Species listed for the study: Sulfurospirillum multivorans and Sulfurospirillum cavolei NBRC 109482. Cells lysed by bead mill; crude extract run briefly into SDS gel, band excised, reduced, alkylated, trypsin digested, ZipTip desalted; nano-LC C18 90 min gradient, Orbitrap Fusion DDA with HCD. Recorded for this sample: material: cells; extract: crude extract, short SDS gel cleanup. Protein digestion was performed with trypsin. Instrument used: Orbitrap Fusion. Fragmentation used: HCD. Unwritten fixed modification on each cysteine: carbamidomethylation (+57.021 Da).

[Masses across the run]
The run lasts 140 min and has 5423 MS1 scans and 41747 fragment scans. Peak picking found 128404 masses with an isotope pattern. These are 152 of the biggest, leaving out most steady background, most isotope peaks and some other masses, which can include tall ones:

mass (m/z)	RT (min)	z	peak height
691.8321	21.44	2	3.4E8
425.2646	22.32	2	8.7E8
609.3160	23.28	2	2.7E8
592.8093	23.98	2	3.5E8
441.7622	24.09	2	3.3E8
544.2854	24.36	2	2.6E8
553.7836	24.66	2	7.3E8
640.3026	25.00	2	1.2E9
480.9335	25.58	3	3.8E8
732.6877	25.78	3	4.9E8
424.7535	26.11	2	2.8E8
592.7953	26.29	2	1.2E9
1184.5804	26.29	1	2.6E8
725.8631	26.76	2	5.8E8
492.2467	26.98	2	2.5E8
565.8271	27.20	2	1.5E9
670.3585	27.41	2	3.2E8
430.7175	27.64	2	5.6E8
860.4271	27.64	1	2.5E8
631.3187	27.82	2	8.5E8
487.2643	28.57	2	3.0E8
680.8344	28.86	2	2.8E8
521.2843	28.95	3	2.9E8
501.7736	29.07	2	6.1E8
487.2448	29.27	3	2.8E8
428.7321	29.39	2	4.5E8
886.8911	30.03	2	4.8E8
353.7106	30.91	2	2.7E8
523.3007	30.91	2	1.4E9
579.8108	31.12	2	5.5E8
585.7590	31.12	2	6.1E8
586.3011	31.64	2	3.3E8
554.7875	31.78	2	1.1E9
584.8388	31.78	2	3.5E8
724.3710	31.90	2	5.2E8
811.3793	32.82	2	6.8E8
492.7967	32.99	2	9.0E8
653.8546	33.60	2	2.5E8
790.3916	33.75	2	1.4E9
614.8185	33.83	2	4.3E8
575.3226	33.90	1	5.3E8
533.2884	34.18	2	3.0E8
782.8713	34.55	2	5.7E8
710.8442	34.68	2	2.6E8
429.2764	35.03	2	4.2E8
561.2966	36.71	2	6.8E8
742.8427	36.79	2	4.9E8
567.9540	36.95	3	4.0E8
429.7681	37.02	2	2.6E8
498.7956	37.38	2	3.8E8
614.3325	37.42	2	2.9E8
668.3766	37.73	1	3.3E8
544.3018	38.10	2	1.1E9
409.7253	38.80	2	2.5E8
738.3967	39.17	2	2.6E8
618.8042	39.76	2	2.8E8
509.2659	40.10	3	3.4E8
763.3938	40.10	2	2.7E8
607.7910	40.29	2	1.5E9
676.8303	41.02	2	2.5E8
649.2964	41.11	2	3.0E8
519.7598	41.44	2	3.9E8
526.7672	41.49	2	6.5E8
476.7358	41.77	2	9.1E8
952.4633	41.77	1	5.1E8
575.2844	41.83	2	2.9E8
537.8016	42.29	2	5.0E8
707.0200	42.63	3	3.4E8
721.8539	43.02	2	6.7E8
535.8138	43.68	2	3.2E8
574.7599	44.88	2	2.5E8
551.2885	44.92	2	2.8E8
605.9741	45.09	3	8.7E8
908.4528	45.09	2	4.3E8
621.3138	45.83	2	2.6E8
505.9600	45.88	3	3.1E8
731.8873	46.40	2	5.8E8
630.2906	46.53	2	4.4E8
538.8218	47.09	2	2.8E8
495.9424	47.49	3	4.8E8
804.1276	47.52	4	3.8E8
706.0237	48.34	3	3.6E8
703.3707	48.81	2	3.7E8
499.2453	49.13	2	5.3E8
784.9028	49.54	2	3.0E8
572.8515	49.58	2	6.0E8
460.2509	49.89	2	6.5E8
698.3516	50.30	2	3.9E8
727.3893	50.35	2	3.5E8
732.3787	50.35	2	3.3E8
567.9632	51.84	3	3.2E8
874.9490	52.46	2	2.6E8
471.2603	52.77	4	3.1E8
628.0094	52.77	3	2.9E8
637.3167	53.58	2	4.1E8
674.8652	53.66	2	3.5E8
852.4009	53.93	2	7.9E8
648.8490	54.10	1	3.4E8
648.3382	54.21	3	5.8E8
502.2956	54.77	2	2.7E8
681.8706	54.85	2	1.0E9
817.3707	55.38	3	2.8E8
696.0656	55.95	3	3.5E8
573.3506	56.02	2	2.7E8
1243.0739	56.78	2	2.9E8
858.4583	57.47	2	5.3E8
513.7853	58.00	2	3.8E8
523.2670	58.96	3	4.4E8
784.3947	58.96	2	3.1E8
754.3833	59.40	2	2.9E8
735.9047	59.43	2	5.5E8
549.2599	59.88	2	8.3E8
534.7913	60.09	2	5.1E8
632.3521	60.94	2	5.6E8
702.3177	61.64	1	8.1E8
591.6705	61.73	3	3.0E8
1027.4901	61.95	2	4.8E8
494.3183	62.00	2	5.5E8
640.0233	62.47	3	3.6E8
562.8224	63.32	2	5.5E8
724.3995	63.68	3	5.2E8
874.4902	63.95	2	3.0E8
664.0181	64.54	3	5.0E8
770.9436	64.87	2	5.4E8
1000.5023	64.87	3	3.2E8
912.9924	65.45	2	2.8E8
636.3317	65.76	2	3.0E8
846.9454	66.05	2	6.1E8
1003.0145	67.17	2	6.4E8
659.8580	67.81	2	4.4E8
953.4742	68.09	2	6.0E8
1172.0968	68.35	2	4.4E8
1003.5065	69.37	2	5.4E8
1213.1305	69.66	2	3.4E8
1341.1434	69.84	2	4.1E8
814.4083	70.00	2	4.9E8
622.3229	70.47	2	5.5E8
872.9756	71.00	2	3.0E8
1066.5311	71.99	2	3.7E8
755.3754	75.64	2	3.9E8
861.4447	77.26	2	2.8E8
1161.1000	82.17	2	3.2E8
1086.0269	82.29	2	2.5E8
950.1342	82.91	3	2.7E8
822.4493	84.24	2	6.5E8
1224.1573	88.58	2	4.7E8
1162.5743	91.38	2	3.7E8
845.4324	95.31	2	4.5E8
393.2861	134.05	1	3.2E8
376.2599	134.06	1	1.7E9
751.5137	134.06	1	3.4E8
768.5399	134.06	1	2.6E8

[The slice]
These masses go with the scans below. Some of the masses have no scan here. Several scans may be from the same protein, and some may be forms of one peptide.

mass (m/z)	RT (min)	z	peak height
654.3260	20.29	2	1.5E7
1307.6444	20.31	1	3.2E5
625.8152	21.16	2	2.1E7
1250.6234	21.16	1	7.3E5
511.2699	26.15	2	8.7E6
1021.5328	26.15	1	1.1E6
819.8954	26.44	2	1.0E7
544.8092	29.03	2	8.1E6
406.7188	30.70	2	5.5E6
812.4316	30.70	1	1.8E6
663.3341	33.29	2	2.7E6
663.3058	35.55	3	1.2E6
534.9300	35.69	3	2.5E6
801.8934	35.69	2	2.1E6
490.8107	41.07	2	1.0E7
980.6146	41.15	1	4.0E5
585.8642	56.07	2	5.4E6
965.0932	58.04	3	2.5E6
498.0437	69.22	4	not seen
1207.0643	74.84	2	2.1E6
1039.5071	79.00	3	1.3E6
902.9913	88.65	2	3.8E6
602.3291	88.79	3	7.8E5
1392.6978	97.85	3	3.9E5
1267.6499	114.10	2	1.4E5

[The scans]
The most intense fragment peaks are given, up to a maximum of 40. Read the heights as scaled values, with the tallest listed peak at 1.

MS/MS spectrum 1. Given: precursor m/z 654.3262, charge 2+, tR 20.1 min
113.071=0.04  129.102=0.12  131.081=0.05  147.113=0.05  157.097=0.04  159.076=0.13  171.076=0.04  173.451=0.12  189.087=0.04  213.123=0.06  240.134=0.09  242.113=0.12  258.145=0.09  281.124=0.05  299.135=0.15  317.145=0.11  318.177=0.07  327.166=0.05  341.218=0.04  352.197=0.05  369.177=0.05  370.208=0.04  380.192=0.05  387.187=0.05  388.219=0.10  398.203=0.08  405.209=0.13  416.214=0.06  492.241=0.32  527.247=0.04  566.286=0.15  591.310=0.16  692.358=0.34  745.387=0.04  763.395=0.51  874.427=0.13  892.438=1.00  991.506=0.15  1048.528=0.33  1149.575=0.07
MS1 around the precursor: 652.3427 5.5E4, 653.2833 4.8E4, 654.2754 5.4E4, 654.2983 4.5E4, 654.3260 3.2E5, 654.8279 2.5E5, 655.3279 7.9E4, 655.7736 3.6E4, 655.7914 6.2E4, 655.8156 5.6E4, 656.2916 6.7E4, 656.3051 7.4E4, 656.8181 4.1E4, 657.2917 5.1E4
Peak assignments:
mz,ion
147.11,y(1) +K
318.18,y(3) +GN
405.21,y(4) +S
492.24,y(5) +S
591.31,y(6) +V
692.36,y(7) +T
763.40,y(8) +A
892.44,y(9) +E
991.51,y(10) +V
1048.53,y(11) +G
1149.58,y(12) +T
159.08,b(2) +AS
317.15,b(4) +TG
416.21,b(5) +V
129.10,y(1)-H2O
745.39,y(8)-H2O
874.43,y(9)-H2O
566.29,y(12)-H2O++
242.11,b(3)-H2O
299.14,b(4)-H2O
398.20,b(5)-H2O
527.25,b(6)-H2O
131.08,a(2)
388.22,a(5)
157.10,internal-GV
171.08,internal-ST-H2O
189.09,internal-ST
240.13,internal-TGV-H2O
258.15,internal-TGV
387.19,internal-TGVE
Peptide matches:
- ASTGVEATVSSGNK | 99%
From: Flagellar hook protein FlgE (flgE, A0AA86E145)

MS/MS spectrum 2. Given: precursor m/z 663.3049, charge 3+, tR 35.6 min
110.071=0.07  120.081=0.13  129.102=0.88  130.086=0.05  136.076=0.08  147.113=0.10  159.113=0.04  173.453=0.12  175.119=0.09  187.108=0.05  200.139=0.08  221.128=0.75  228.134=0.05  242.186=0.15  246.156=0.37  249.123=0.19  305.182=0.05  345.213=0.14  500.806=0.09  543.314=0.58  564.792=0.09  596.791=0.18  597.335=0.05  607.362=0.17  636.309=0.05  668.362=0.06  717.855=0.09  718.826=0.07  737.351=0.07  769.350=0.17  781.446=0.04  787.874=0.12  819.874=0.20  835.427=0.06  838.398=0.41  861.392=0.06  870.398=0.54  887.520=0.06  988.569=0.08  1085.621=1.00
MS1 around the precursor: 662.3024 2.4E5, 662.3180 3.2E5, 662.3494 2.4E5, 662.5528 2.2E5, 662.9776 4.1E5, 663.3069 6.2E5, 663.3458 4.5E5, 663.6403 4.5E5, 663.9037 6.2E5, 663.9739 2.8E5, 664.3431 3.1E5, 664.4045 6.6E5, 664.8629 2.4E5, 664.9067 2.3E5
Peak assignments:
mz,ion
175.12,y(1) +R
246.16,y(2) +A
596.79,y(10)++
718.83,y(12)++ +ED
769.35,y(13)++ +T
819.87,y(14)++ +T
870.40,y(15)++ +T
249.12,b(2) +TF
564.79,y(10)-CH4SO++
737.35,y(13)-CH4SO++
787.87,y(14)-CH4SO++
838.40,y(15)-CH4SO++
861.39,y(15)-H2O++
221.13,a(2)
120.08,imm F
Peptide matches:
- TFTTTEDLRDAM(ox)QTDAR | 90%
From: Flagellar hook protein FlgE (flgE, A0AA86E145)
Likely also present: IKPTDQIIISAK/2 at m/z 663.90, with y(1) 147.11, b(2) 242.19, y(3) 305.18, y(8) 887.52, y(9) 988.57, y(10) 1085.62

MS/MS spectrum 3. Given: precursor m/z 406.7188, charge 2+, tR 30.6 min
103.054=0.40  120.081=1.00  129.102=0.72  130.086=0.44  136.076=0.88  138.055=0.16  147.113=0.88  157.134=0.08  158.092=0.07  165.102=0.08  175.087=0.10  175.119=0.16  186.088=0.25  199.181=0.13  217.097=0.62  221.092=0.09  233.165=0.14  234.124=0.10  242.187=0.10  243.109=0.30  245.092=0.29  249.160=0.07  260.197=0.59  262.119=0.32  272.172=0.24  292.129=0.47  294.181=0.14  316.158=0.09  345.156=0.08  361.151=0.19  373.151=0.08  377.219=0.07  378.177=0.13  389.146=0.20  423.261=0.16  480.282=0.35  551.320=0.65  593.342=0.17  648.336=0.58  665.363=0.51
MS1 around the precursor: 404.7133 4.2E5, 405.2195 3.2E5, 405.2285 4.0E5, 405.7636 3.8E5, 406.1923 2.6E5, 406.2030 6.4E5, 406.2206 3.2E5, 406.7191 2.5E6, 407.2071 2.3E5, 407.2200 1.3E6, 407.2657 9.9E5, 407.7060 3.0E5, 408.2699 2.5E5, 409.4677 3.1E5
Peak assignments:
mz,ion
147.11,y(1) +K
260.20,y(2) +L
423.26,y(3) +Y
480.28,y(4) +G
551.32,y(5) +A
665.36,y(6) +N
262.12,b(2) +FN
129.10,y(1)-H2O
130.09,y(1)-NH3
242.19,y(2)-H2O
648.34,y(6)-NH3
245.09,b(2)-NH3
373.15,b(4)-NH3
234.12,a(2)
158.09,internal-NA-CO
186.09,internal-NA
221.09,internal-GY
243.11,internal-NAG
292.13,internal-AGY
120.08,imm F
136.08,imm Y
Peptide matches:
- FNAGYLK | 99%
From: GTP cyclohydrolase-2 (ribA1, A0AA86AL12)

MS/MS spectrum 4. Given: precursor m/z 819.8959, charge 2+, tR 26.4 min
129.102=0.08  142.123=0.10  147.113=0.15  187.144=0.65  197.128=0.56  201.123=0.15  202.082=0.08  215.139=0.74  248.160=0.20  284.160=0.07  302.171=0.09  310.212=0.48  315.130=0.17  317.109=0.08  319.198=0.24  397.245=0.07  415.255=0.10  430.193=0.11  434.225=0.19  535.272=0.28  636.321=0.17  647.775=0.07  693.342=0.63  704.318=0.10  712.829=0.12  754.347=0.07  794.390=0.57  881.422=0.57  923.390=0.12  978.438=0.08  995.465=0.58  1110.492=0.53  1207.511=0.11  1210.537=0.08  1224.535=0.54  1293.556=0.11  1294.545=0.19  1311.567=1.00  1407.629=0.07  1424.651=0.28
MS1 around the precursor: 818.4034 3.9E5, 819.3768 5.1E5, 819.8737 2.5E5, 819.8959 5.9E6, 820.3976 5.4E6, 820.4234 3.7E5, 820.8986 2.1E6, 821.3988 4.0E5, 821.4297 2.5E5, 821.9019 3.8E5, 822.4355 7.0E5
Peak assignments:
mz,ion
147.11,y(1) +K
248.16,y(2) +T
319.20,y(3) +A
434.23,y(4) +D
535.27,y(5) +T
636.32,y(6) +T
693.34,y(7) +G
794.39,y(8) +T
881.42,y(9) +S
995.47,y(10) +N
1110.49,y(11) +D
1224.54,y(12) +N
1311.57,y(13) +S
1424.65,y(14) +L
712.83,y(14)++
215.14,b(2) +IT
415.26,b(4) +LS
129.10,y(1)-H2O
302.17,y(3)-NH3
978.44,y(10)-NH3
1207.51,y(12)-NH3
1293.56,y(13)-H2O
1294.55,y(13)-NH3
647.78,y(13)-NH3++
1407.63,y(14)-NH3
704.32,y(14)-NH3++
754.35,y(15)-H2O++
197.13,b(2)-H2O
310.21,b(3)-H2O
397.25,b(4)-H2O
187.14,a(2)
201.12,internal-LS
202.08,internal-SN
317.11,internal-SND
430.19,internal-LSND
Peptide matches:
- ITLSNDNSTGTTDATK | 99%
From: Flagellar hook protein FlgE (flgE, A0AA86E145)

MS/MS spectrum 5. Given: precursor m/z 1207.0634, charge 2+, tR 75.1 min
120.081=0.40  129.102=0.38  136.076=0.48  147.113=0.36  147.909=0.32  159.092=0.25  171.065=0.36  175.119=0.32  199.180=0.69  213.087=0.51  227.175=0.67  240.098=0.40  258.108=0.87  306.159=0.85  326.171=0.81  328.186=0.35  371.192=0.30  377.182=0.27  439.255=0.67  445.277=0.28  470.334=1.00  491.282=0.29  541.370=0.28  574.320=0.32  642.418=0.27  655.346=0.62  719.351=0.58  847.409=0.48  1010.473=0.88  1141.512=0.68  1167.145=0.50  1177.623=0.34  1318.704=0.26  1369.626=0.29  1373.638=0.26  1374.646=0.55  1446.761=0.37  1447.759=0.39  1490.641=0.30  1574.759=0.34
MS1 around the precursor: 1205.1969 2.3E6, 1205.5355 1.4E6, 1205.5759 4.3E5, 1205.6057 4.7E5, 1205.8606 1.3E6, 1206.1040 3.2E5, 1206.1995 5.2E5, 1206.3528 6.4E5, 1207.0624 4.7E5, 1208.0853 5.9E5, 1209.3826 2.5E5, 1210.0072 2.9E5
Peak assignments:
mz,ion
147.11,y(1) +K
491.28,y(5)
1373.64,y(13)
129.10,y(1)-H2O
136.08,imm Y
1374.65,y(13) iso1
Peptide matches:
- TSGDLYMASLSSTTDIYDSLGSK at M+1 | 50%
From: Flagellar hook protein FlgE (flgE, A0AA86E145), if the peptide is right

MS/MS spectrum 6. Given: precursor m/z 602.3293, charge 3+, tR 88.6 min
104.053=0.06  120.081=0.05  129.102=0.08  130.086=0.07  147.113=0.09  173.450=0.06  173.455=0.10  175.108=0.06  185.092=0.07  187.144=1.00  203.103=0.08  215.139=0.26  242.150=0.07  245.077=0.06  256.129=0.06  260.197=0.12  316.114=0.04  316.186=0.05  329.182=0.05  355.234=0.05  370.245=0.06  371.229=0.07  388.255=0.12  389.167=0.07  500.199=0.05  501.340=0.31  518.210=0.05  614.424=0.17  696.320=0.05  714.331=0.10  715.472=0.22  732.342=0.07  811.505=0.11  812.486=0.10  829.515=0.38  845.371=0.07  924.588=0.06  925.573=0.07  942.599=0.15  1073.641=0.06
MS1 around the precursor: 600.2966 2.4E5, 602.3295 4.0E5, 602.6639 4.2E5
Peak assignments:
mz,ion
147.11,y(1) +K
260.20,y(2) +L
388.26,y(3) +Q
501.34,y(4) +L
614.42,y(5) +L
715.47,y(6) +T
829.52,y(7) +N
942.60,y(8) +L
1073.64,y(9) +M
215.14,b(2) +TI
316.19,b(3) +T
732.34,b(7)
129.10,y(1)-H2O
130.09,y(1)-NH3
370.25,y(3)-H2O
371.23,y(3)-NH3
811.51,y(7)-H2O
812.49,y(7)-NH3
924.59,y(8)-H2O
925.57,y(8)-NH3
714.33,b(7)-H2O
845.37,b(8)-H2O
187.14,a(2)
175.11,internal-TT-CO
185.09,internal-TT-H2O
203.10,internal-TT
242.15,internal-LQ
245.08,internal-DE
316.11,internal-ADE
329.18,internal-LNT
355.23,internal-LLQ
389.17,internal-TTAD
104.05,imm M
Peptide matches:
- TITTADEMLNTLLQLK | 99%
From: Flagellar hook protein FlgE (flgE, A0AA86E145)

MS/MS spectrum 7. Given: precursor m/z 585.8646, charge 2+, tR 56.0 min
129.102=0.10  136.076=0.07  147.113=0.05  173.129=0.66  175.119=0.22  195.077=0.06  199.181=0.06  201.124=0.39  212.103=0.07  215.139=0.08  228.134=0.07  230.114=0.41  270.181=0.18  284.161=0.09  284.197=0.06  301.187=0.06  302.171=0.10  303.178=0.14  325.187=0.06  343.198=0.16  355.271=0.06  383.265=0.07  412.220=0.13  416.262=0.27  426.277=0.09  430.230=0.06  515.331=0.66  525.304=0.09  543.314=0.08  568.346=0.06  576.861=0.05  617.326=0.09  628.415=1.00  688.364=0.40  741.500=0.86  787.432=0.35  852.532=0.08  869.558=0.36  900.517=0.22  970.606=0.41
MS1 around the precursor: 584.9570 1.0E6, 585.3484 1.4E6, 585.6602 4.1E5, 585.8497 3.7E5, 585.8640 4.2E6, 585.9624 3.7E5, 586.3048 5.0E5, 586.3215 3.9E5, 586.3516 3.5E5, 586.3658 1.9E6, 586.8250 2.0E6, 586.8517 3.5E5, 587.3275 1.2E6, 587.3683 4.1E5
Peak assignments:
mz,ion
175.12,y(1) +R
303.18,y(2) +Q
416.26,y(3) +I
515.33,y(4) +V
628.42,y(5) +I
741.50,y(6) +L
869.56,y(7) +Q
970.61,y(8) +T
201.12,b(2) +SL
302.17,b(3) +T
430.23,b(4) +Q
543.31,b(5) +L
852.53,y(7)-NH3
284.16,b(3)-H2O
412.22,b(4)-H2O
525.30,b(5)-H2O
173.13,a(2)
576.86,precursor-H2O++
212.10,internal-TQ-H2O
215.14,internal-LT
230.11,internal-TQ
325.19,internal-LTQ-H2O
343.20,internal-LTQ
Peptide matches:
- SLTQLIVIQR | 99%
From: Flagellar hook protein FlgE (flgE, A0AA86E145)

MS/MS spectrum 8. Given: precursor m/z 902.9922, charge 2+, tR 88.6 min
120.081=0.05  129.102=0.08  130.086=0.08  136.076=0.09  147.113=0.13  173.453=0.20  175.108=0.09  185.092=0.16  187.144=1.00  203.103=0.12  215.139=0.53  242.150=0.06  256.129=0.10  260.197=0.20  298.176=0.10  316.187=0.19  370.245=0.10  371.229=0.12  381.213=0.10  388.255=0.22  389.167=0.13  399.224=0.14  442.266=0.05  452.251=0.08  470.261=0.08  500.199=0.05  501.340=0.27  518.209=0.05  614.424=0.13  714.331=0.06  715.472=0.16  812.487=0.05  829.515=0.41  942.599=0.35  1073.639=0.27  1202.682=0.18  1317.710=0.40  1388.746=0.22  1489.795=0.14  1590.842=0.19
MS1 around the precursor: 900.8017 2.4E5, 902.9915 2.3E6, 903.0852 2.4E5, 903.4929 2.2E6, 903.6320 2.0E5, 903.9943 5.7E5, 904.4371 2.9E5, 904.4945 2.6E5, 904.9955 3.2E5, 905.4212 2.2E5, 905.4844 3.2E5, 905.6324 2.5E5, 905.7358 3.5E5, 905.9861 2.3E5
Same neutral mass as scan 6, at another charge and at about the same time. Recurring here: scan 6's y(2), y(3), y(4), y(5), y(6), y(7), y(8) and y(9).
Peak assignments:
mz,ion
147.11,y(1) +K
260.20,y(2) +L
388.26,y(3) +Q
501.34,y(4) +L
614.42,y(5) +L
715.47,y(6) +T
829.52,y(7) +N
942.60,y(8) +L
1073.64,y(9) +M
1202.68,y(10) +E
1317.71,y(11) +D
1388.75,y(12) +A
1489.80,y(13) +T
1590.84,y(14) +T
215.14,b(2) +TI
316.19,b(3) +T
129.10,y(1)-H2O
130.09,y(1)-NH3
370.25,y(3)-H2O
371.23,y(3)-NH3
812.49,y(7)-NH3
298.18,b(3)-H2O
399.22,b(4)-H2O
470.26,b(5)-H2O
714.33,b(7)-H2O
187.14,a(2)
175.11,internal-TT-CO
185.09,internal-TT-H2O
203.10,internal-TT
242.15,internal-LQ
389.17,internal-TTAD
442.27,internal-LNTL
Peptide matches:
- TITTADEMLNTLLQLK | 99%
From: Flagellar hook protein FlgE (flgE, A0AA86E145)

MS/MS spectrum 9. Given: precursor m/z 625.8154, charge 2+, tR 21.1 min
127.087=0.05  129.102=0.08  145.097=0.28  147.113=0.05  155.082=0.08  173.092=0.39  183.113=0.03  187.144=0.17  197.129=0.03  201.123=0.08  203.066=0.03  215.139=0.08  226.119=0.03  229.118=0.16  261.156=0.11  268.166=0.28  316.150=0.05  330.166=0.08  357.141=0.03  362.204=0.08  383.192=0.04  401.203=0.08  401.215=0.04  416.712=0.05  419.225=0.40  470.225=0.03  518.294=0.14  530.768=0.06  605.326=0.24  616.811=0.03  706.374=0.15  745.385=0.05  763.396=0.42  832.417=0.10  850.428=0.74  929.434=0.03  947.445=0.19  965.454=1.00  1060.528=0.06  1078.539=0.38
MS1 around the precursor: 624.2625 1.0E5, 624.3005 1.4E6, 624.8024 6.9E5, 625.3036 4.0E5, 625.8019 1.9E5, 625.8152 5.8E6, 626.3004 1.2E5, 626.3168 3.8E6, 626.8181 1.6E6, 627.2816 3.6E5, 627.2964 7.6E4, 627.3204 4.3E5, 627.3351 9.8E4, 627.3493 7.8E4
Peak assignments:
mz,ion
147.11,y(1) +K
261.16,y(2) +N
362.20,y(3) +T
419.23,y(4) +G
518.29,y(5) +V
605.33,y(6) +S
706.37,y(7) +T
763.40,y(8) +G
850.43,y(9) +S
965.45,y(10) +D
1078.54,y(11) +L
173.09,b(2) +AT
401.20,b(4) +LD
129.10,y(1)-H2O
401.22,y(4)-H2O
745.39,y(8)-H2O
416.71,y(9)-H2O++
947.45,y(10)-H2O
1060.53,y(11)-H2O
530.77,y(11)-H2O++
155.08,b(2)-H2O
268.17,b(3)-H2O
383.19,b(4)-H2O
470.23,b(5)-H2O
145.10,a(2)
616.81,precursor-H2O++
187.14,internal-TL-CO
197.13,internal-TL-H2O
201.12,internal-LD-CO
203.07,internal-DS
215.14,internal-TL
229.12,internal-LD
316.15,internal-LDS
330.17,internal-TLD
Peptide matches:
- ATLDSGTSVGTNK | 99%
From: Flagellar hook protein FlgE (flgE, A0AA86E145)

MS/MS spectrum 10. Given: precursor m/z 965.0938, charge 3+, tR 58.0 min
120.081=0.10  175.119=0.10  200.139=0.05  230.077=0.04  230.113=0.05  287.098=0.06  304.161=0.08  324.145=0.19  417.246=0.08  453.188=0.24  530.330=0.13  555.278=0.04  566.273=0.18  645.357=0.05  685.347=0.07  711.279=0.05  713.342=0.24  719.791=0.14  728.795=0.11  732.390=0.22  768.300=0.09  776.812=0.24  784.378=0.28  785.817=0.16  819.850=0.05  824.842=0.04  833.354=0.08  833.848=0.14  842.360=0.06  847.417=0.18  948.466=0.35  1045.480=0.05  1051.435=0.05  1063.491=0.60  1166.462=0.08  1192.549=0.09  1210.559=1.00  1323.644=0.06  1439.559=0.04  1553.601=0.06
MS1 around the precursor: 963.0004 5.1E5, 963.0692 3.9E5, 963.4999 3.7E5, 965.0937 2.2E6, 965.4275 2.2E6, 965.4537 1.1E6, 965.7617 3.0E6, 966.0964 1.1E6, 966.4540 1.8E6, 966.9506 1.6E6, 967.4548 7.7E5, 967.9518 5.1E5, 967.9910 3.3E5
Peak assignments:
mz,ion
175.12,y(1) +R
304.16,y(2) +E
417.25,y(3) +I
530.33,y(4) +L
645.36,y(5) +D
732.39,y(6) +S
847.42,y(7) +D
948.47,y(8) +T
1063.49,y(9) +D
1210.56,y(10) +F
1323.64,y(11) +I
230.11,b(2) +QT
728.80,b(13)++
785.82,b(14)++ +N
842.36,b(15)++ +I
1045.48,y(9)-H2O
1192.55,y(10)-H2O
555.28,b(5)-H2O
1051.44,b(9)-NH3
1166.46,b(10)-NH3
1439.56,b(13)-NH3
719.79,b(13)-H2O++
1553.60,b(14)-NH3
776.81,b(14)-H2O++
833.35,b(15)-H2O++
833.85,b(15)-NH3++
230.08,internal-DN
287.10,internal-GDN
120.08,imm F
Peptide matches:
- QTTEIHNEDDTGDNIFDTDSDLIER | 99%
From: Flagellar hook protein FlgE (flgE, A0AA86E145)

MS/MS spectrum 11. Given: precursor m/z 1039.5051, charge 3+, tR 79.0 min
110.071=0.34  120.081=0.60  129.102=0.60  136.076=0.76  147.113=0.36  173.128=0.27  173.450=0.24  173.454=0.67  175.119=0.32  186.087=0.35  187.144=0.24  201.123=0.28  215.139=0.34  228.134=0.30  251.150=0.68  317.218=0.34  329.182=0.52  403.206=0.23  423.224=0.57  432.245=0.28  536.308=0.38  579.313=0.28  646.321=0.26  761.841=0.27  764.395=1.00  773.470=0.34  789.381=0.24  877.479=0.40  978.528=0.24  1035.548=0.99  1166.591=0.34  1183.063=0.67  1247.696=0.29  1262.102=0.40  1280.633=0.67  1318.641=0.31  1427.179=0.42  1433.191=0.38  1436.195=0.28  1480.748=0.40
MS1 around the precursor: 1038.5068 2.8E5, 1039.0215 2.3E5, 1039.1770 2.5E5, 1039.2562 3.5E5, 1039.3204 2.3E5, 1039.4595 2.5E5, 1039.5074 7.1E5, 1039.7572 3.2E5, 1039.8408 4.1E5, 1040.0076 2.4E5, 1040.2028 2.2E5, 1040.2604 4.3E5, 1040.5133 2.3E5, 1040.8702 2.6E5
Peak assignments:
mz,ion
147.11,y(1) +K
317.22,y(3) +GL
432.25,y(4) +D
579.31,y(5) +F
764.40,y(7) +GQ
877.48,y(8) +L
978.53,y(9) +T
1035.55,y(10) +G
1166.59,y(11) +M
1280.63,y(12) +N
1480.75,y(14) +SL
1262.10,y(25)++
215.14,b(2) +TL
329.18,b(3) +N
129.10,y(1)-H2O
646.32,b(6)-H2O
187.14,a(2)
173.13,internal-IS-CO
186.09,internal-AN
201.12,internal-IS
228.13,internal-LN
120.08,imm F
136.08,imm Y
Peptide matches:
- TLNYTANN(deam)GSTANQAISLNMGTLGQFDGLK at M+1 | 65%
- TLNYTANNGSTAN(deam)QAISLNMGTLGQFDGLK at M+1 | 15%
- TLNYTAN(deam)NGSTANQAISLNMGTLGQFDGLK at M+1 | 10%
From: Flagellar hook protein FlgE (flgE, A0AA86E145)

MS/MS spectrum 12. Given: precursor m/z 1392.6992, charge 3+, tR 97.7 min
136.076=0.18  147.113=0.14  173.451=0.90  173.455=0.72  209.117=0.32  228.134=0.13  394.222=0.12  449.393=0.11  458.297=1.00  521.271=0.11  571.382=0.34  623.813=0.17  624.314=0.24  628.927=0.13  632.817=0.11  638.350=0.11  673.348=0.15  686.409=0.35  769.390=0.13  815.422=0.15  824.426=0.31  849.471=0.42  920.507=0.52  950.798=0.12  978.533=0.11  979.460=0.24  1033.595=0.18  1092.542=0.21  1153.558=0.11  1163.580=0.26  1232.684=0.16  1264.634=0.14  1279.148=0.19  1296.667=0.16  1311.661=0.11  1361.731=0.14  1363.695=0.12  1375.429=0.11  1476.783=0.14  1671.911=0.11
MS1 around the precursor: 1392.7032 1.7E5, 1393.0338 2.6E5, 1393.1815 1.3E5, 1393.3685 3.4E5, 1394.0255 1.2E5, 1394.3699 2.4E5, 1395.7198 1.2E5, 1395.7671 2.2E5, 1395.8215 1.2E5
Peak assignments: no assignments
Peptide matches: none found

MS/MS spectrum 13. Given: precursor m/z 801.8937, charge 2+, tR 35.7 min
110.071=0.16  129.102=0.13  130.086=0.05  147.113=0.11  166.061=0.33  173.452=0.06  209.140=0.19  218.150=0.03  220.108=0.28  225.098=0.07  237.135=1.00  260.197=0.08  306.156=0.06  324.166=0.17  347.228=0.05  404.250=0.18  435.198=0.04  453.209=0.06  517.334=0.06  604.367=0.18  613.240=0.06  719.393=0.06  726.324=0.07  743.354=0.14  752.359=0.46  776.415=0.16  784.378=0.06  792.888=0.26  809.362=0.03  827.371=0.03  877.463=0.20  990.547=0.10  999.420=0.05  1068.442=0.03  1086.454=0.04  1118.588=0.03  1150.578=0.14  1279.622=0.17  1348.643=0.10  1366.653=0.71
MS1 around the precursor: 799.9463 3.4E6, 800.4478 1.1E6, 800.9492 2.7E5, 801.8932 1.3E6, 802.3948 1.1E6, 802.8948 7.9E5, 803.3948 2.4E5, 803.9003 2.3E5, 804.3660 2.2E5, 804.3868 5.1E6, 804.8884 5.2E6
Peak assignments:
mz,ion
147.11,y(1) +K
260.20,y(2) +L
347.23,y(3) +S
404.25,y(4) +G
517.33,y(5) +I
604.37,y(6) +S
719.39,y(7) +D
776.42,y(8) +G
877.46,y(9) +T
990.55,y(10) +L
1150.58,y(11) +C
1279.62,y(12) +E
1366.65,y(13) +S
752.36,y(14)++ +H
237.14,b(2) +VH
324.17,b(3) +S
453.21,b(4) +E
613.24,b(5) +C
726.32,b(6) +L
827.37,b(7) +T
999.42,b(9) +GD
1086.45,b(10) +S
129.10,y(1)-H2O
130.09,y(1)-NH3
1348.64,y(13)-H2O
743.35,y(14)-H2O++
306.16,b(3)-H2O
435.20,b(4)-H2O
809.36,b(7)-H2O
1068.44,b(10)-H2O
209.14,a(2)
792.89,precursor-H2O++
225.10,internal-HS
110.07,imm H
Peptide matches:
- VHSECLTGDSIGSLK | 99%
From: GTP cyclohydrolase-2 (ribA1, A0AA86AL12)

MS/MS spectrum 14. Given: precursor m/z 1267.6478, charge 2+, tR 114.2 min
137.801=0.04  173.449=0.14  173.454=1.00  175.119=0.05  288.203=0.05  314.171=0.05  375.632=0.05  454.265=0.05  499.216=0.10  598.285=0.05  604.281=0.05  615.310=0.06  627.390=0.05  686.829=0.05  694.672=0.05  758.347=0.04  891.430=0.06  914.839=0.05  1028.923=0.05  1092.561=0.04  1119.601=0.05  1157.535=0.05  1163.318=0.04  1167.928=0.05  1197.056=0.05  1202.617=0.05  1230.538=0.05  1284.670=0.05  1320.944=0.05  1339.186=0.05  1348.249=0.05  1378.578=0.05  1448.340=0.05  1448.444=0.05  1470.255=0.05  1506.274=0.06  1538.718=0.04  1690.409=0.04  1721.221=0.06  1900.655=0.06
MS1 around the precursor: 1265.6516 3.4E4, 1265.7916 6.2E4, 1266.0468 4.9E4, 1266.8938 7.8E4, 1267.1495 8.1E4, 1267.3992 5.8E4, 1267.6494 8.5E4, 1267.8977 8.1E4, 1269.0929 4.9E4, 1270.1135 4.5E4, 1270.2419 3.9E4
Peak assignments: no assignments
Peptide matches: none found

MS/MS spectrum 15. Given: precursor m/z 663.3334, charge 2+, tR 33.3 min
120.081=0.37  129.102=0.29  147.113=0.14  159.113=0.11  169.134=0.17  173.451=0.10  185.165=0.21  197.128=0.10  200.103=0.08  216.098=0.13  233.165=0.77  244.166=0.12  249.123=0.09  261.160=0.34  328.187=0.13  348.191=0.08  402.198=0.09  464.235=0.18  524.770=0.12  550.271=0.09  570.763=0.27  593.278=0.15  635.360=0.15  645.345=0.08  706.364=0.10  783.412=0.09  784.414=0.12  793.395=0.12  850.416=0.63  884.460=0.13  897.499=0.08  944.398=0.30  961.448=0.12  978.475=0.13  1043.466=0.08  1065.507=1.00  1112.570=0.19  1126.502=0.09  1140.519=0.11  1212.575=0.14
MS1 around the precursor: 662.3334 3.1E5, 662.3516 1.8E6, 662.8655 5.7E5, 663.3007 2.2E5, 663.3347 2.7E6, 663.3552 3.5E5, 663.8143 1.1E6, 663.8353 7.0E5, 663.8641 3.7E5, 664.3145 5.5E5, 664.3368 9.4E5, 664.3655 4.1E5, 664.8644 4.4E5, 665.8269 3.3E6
Peak assignments:
mz,ion
147.11,y(1) +K
464.24,y(4) +TTD
593.28,y(5) +E
706.36,y(6) +I
793.40,y(7) +S
850.42,y(8) +G
978.48,y(9) +Q
1065.51,y(10) +S
1212.58,y(11) +F
261.16,b(2) +IF
348.19,b(3) +S
129.10,y(1)-H2O
961.45,y(9)-NH3
233.17,a(2)
216.10,internal-SQ
120.08,imm F
Peptide matches:
- IFSQGSIETTDK | 99%
From: Flagellar hook protein FlgE (flgE, A0AA86E145)

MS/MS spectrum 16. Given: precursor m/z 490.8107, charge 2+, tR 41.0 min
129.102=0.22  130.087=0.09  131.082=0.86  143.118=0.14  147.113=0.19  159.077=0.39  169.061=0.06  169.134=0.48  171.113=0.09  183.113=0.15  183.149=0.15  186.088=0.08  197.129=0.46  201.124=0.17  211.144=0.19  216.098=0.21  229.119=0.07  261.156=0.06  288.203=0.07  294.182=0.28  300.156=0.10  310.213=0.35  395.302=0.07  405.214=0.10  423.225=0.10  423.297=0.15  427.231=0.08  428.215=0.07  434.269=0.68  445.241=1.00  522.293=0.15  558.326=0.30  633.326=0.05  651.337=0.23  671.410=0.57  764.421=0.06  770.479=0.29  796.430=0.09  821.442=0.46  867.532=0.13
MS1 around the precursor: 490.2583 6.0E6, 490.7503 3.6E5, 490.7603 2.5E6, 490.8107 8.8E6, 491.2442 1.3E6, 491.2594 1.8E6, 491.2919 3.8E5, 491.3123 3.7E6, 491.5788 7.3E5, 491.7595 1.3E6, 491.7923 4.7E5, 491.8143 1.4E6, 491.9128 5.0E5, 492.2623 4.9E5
Peak assignments:
mz,ion
147.11,y(1) +K
261.16,y(2) +N
445.24,y(4) +PS
558.33,y(5) +I
671.41,y(6) +I
770.48,y(7) +V
867.53,y(8) +P
434.27,y(8)++
211.14,b(2) +IP
310.21,b(3) +V
423.30,b(4) +I
129.10,y(1)-H2O
130.09,y(1)-NH3
427.23,y(4)-H2O
428.22,y(4)-NH3
183.15,a(2)
395.30,a(4)
169.13,internal-PV-CO
197.13,internal-PV
Peptide matches:
- IPVIIPSNK | 99%
From: GTP cyclohydrolase-2 (ribA1, A0AA86AL12)
Likely also present: SAGLEVEFK/2 at m/z 490.26, with b(2) 159.08, b(3) 216.10, y(2) 294.18, y(3) 423.23, y(4) 522.29, y(5) 651.34, y(6) 764.42, y(7) 821.44

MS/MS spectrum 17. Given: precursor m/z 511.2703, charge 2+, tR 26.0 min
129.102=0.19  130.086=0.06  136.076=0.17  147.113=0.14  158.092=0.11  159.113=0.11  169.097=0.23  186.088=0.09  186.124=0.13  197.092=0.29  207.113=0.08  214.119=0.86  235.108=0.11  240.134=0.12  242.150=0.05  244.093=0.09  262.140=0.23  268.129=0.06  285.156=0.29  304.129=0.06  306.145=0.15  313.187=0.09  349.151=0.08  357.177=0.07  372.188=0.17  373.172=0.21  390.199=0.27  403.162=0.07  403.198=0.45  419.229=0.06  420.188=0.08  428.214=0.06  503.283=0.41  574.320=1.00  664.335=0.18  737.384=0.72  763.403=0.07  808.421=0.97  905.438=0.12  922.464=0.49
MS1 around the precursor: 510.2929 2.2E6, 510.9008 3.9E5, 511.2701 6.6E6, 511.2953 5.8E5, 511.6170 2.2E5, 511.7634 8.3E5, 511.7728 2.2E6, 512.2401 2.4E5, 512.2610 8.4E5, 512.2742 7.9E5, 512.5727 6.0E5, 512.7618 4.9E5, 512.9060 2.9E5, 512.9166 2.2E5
Peak assignments:
mz,ion
147.11,y(1) +K
262.14,y(2) +D
390.20,y(3) +Q
503.28,y(4) +L
574.32,y(5) +A
737.38,y(6) +Y
808.42,y(7) +A
922.46,y(8) +N
214.12,b(2) +VN
285.16,b(3) +A
129.10,y(1)-H2O
130.09,y(1)-NH3
372.19,y(3)-H2O
373.17,y(3)-NH3
905.44,y(8)-NH3
197.09,b(2)-NH3
268.13,b(3)-NH3
186.12,a(2)
158.09,internal-NA-CO
186.09,internal-NA
207.11,internal-AY-CO
235.11,internal-AY
242.15,internal-LQ
244.09,internal-QD
306.15,internal-AYA
313.19,internal-ALQ
349.15,internal-NAY
357.18,internal-LQD
419.23,internal-AYAL
420.19,internal-NAYA
428.21,internal-ALQD
136.08,imm Y
Peptide matches:
- VNAYALQDK | 99%
From: GTP cyclohydrolase-2 (ribA1, A0AA86AL12)

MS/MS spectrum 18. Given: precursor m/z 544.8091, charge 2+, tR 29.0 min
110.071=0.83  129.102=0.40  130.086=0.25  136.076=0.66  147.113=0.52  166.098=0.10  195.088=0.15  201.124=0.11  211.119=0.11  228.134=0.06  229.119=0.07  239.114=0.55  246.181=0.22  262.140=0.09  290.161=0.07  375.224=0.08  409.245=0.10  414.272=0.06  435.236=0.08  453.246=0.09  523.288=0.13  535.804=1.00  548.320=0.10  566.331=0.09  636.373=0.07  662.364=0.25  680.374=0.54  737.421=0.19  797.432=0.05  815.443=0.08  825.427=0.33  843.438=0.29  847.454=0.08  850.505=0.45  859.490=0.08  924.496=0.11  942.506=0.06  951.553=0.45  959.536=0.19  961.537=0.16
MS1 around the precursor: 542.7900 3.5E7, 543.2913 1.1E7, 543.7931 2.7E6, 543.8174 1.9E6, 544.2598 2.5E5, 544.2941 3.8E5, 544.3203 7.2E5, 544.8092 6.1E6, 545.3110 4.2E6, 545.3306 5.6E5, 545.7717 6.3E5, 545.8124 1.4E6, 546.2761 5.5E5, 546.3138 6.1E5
Peak assignments:
mz,ion
147.11,y(1) +K
246.18,y(2) +V
409.25,y(3) +Y
523.29,y(4) +N
636.37,y(5) +I
737.42,y(6) +T
850.51,y(7) +L
951.55,y(8) +T
239.11,b(2) +HT
453.25,b(4) +LT
566.33,b(5) +I
680.37,b(6) +N
843.44,b(7) +Y
942.51,b(8) +V
129.10,y(1)-H2O
130.09,y(1)-NH3
435.24,b(4)-H2O
548.32,b(5)-H2O
662.36,b(6)-H2O
825.43,b(7)-H2O
924.50,b(8)-H2O
211.12,a(2)
815.44,a(7)
535.80,precursor-H2O++
228.13,internal-IN
110.07,imm H
136.08,imm Y
Peptide matches:
- HTLTINYVK | 99%
From: Flagellar hook protein FlgE (flgE, A0AA86E145)

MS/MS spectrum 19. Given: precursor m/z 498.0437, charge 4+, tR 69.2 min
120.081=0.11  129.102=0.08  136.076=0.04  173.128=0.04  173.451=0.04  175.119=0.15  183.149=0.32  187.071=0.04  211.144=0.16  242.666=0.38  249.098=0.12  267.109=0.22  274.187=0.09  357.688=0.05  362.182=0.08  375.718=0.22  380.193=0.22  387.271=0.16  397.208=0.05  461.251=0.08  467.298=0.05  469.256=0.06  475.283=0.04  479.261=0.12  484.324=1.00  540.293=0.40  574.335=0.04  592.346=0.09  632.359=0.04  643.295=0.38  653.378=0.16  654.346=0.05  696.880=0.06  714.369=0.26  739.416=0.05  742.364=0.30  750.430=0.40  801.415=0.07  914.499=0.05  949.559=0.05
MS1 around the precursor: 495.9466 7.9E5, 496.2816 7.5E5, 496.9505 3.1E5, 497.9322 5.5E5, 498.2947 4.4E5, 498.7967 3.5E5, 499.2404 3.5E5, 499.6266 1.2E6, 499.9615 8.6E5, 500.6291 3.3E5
Peak assignments:
mz,ion
175.12,y(1) +R
274.19,y(2) +V
387.27,y(3) +L
484.32,y(4) +P
242.67,y(4)++
267.11,b(2) +EH
380.19,b(3) +L
479.26,b(4) +V
592.35,b(5) +I
739.42,b(6) +F
632.36,b(11)++
696.88,b(12)++ +E
467.30,y(4)-NH3
249.10,b(2)-H2O
362.18,b(3)-H2O
461.25,b(4)-H2O
574.34,b(5)-H2O
183.15,internal-PL-CO
187.07,internal-GE
211.14,internal-PL
397.21,internal-EPLG
120.08,imm F
Peptide matches:
- EHLVIFKEPLGEIPLVR | 99%
From: GTP cyclohydrolase-2 (ribA1, A0AA86AL12)

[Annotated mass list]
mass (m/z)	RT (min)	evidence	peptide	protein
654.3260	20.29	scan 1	ASTGVEATVSSGNK	flgE
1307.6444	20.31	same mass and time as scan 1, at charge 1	ASTGVEATVSSGNK	flgE
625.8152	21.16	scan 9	ATLDSGTSVGTNK	flgE
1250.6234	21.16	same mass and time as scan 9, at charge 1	ATLDSGTSVGTNK	flgE
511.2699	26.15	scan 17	VNAYALQDK	ribA1
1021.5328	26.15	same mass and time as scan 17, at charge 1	VNAYALQDK	ribA1
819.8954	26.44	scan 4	ITLSNDNSTGTTDATK	flgE
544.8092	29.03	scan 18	HTLTINYVK	flgE
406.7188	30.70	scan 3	FNAGYLK	ribA1
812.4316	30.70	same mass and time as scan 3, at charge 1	FNAGYLK	ribA1
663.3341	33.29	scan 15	IFSQGSIETTDK	flgE
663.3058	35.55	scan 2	TFTTTEDLRDAM(ox)QTDAR	flgE
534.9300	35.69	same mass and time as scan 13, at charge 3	VHSECLTGDSIGSLK	ribA1
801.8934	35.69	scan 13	VHSECLTGDSIGSLK	ribA1
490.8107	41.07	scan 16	IPVIIPSNK	ribA1
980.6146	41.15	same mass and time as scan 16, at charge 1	IPVIIPSNK	ribA1
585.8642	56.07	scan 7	SLTQLIVIQR	flgE
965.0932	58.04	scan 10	QTTEIHNEDDTGDNIFDTDSDLIER	flgE
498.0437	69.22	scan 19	EHLVIFKEPLGEIPLVR	ribA1
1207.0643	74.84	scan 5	TSGDLYMASLSSTTDIYDSLGSK at M+1 (only a guess)	flgE, if the peptide is right
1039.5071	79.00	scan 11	TLNYTANN(deam)GSTANQAISLNMGTLGQFDGLK at M+1 (uncertain)	flgE
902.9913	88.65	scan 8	TITTADEMLNTLLQLK	flgE
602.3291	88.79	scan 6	TITTADEMLNTLLQLK	flgE
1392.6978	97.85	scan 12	unknown	-
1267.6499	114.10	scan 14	unknown	-

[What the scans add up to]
- Scans 1, 2, 4, 6, 7, 8, 9, 10, 11, 15 and 18: 10 peptides of Flagellar hook protein FlgE (flgE, A0AA86E145). These scans cover residues 61-72, 159-171, 193-217, 297-326, 372-388, 669-677, 729-758, 861-870 and 878-893 of its 893 residues. Scan 5 may belong here too.
- Scans 3, 13, 16, 17 and 19: 5 peptides of GTP cyclohydrolase-2 (ribA1, A0AA86AL12). These scans cover residues 29-60, 97-105 and 162-177 of its 187 residues.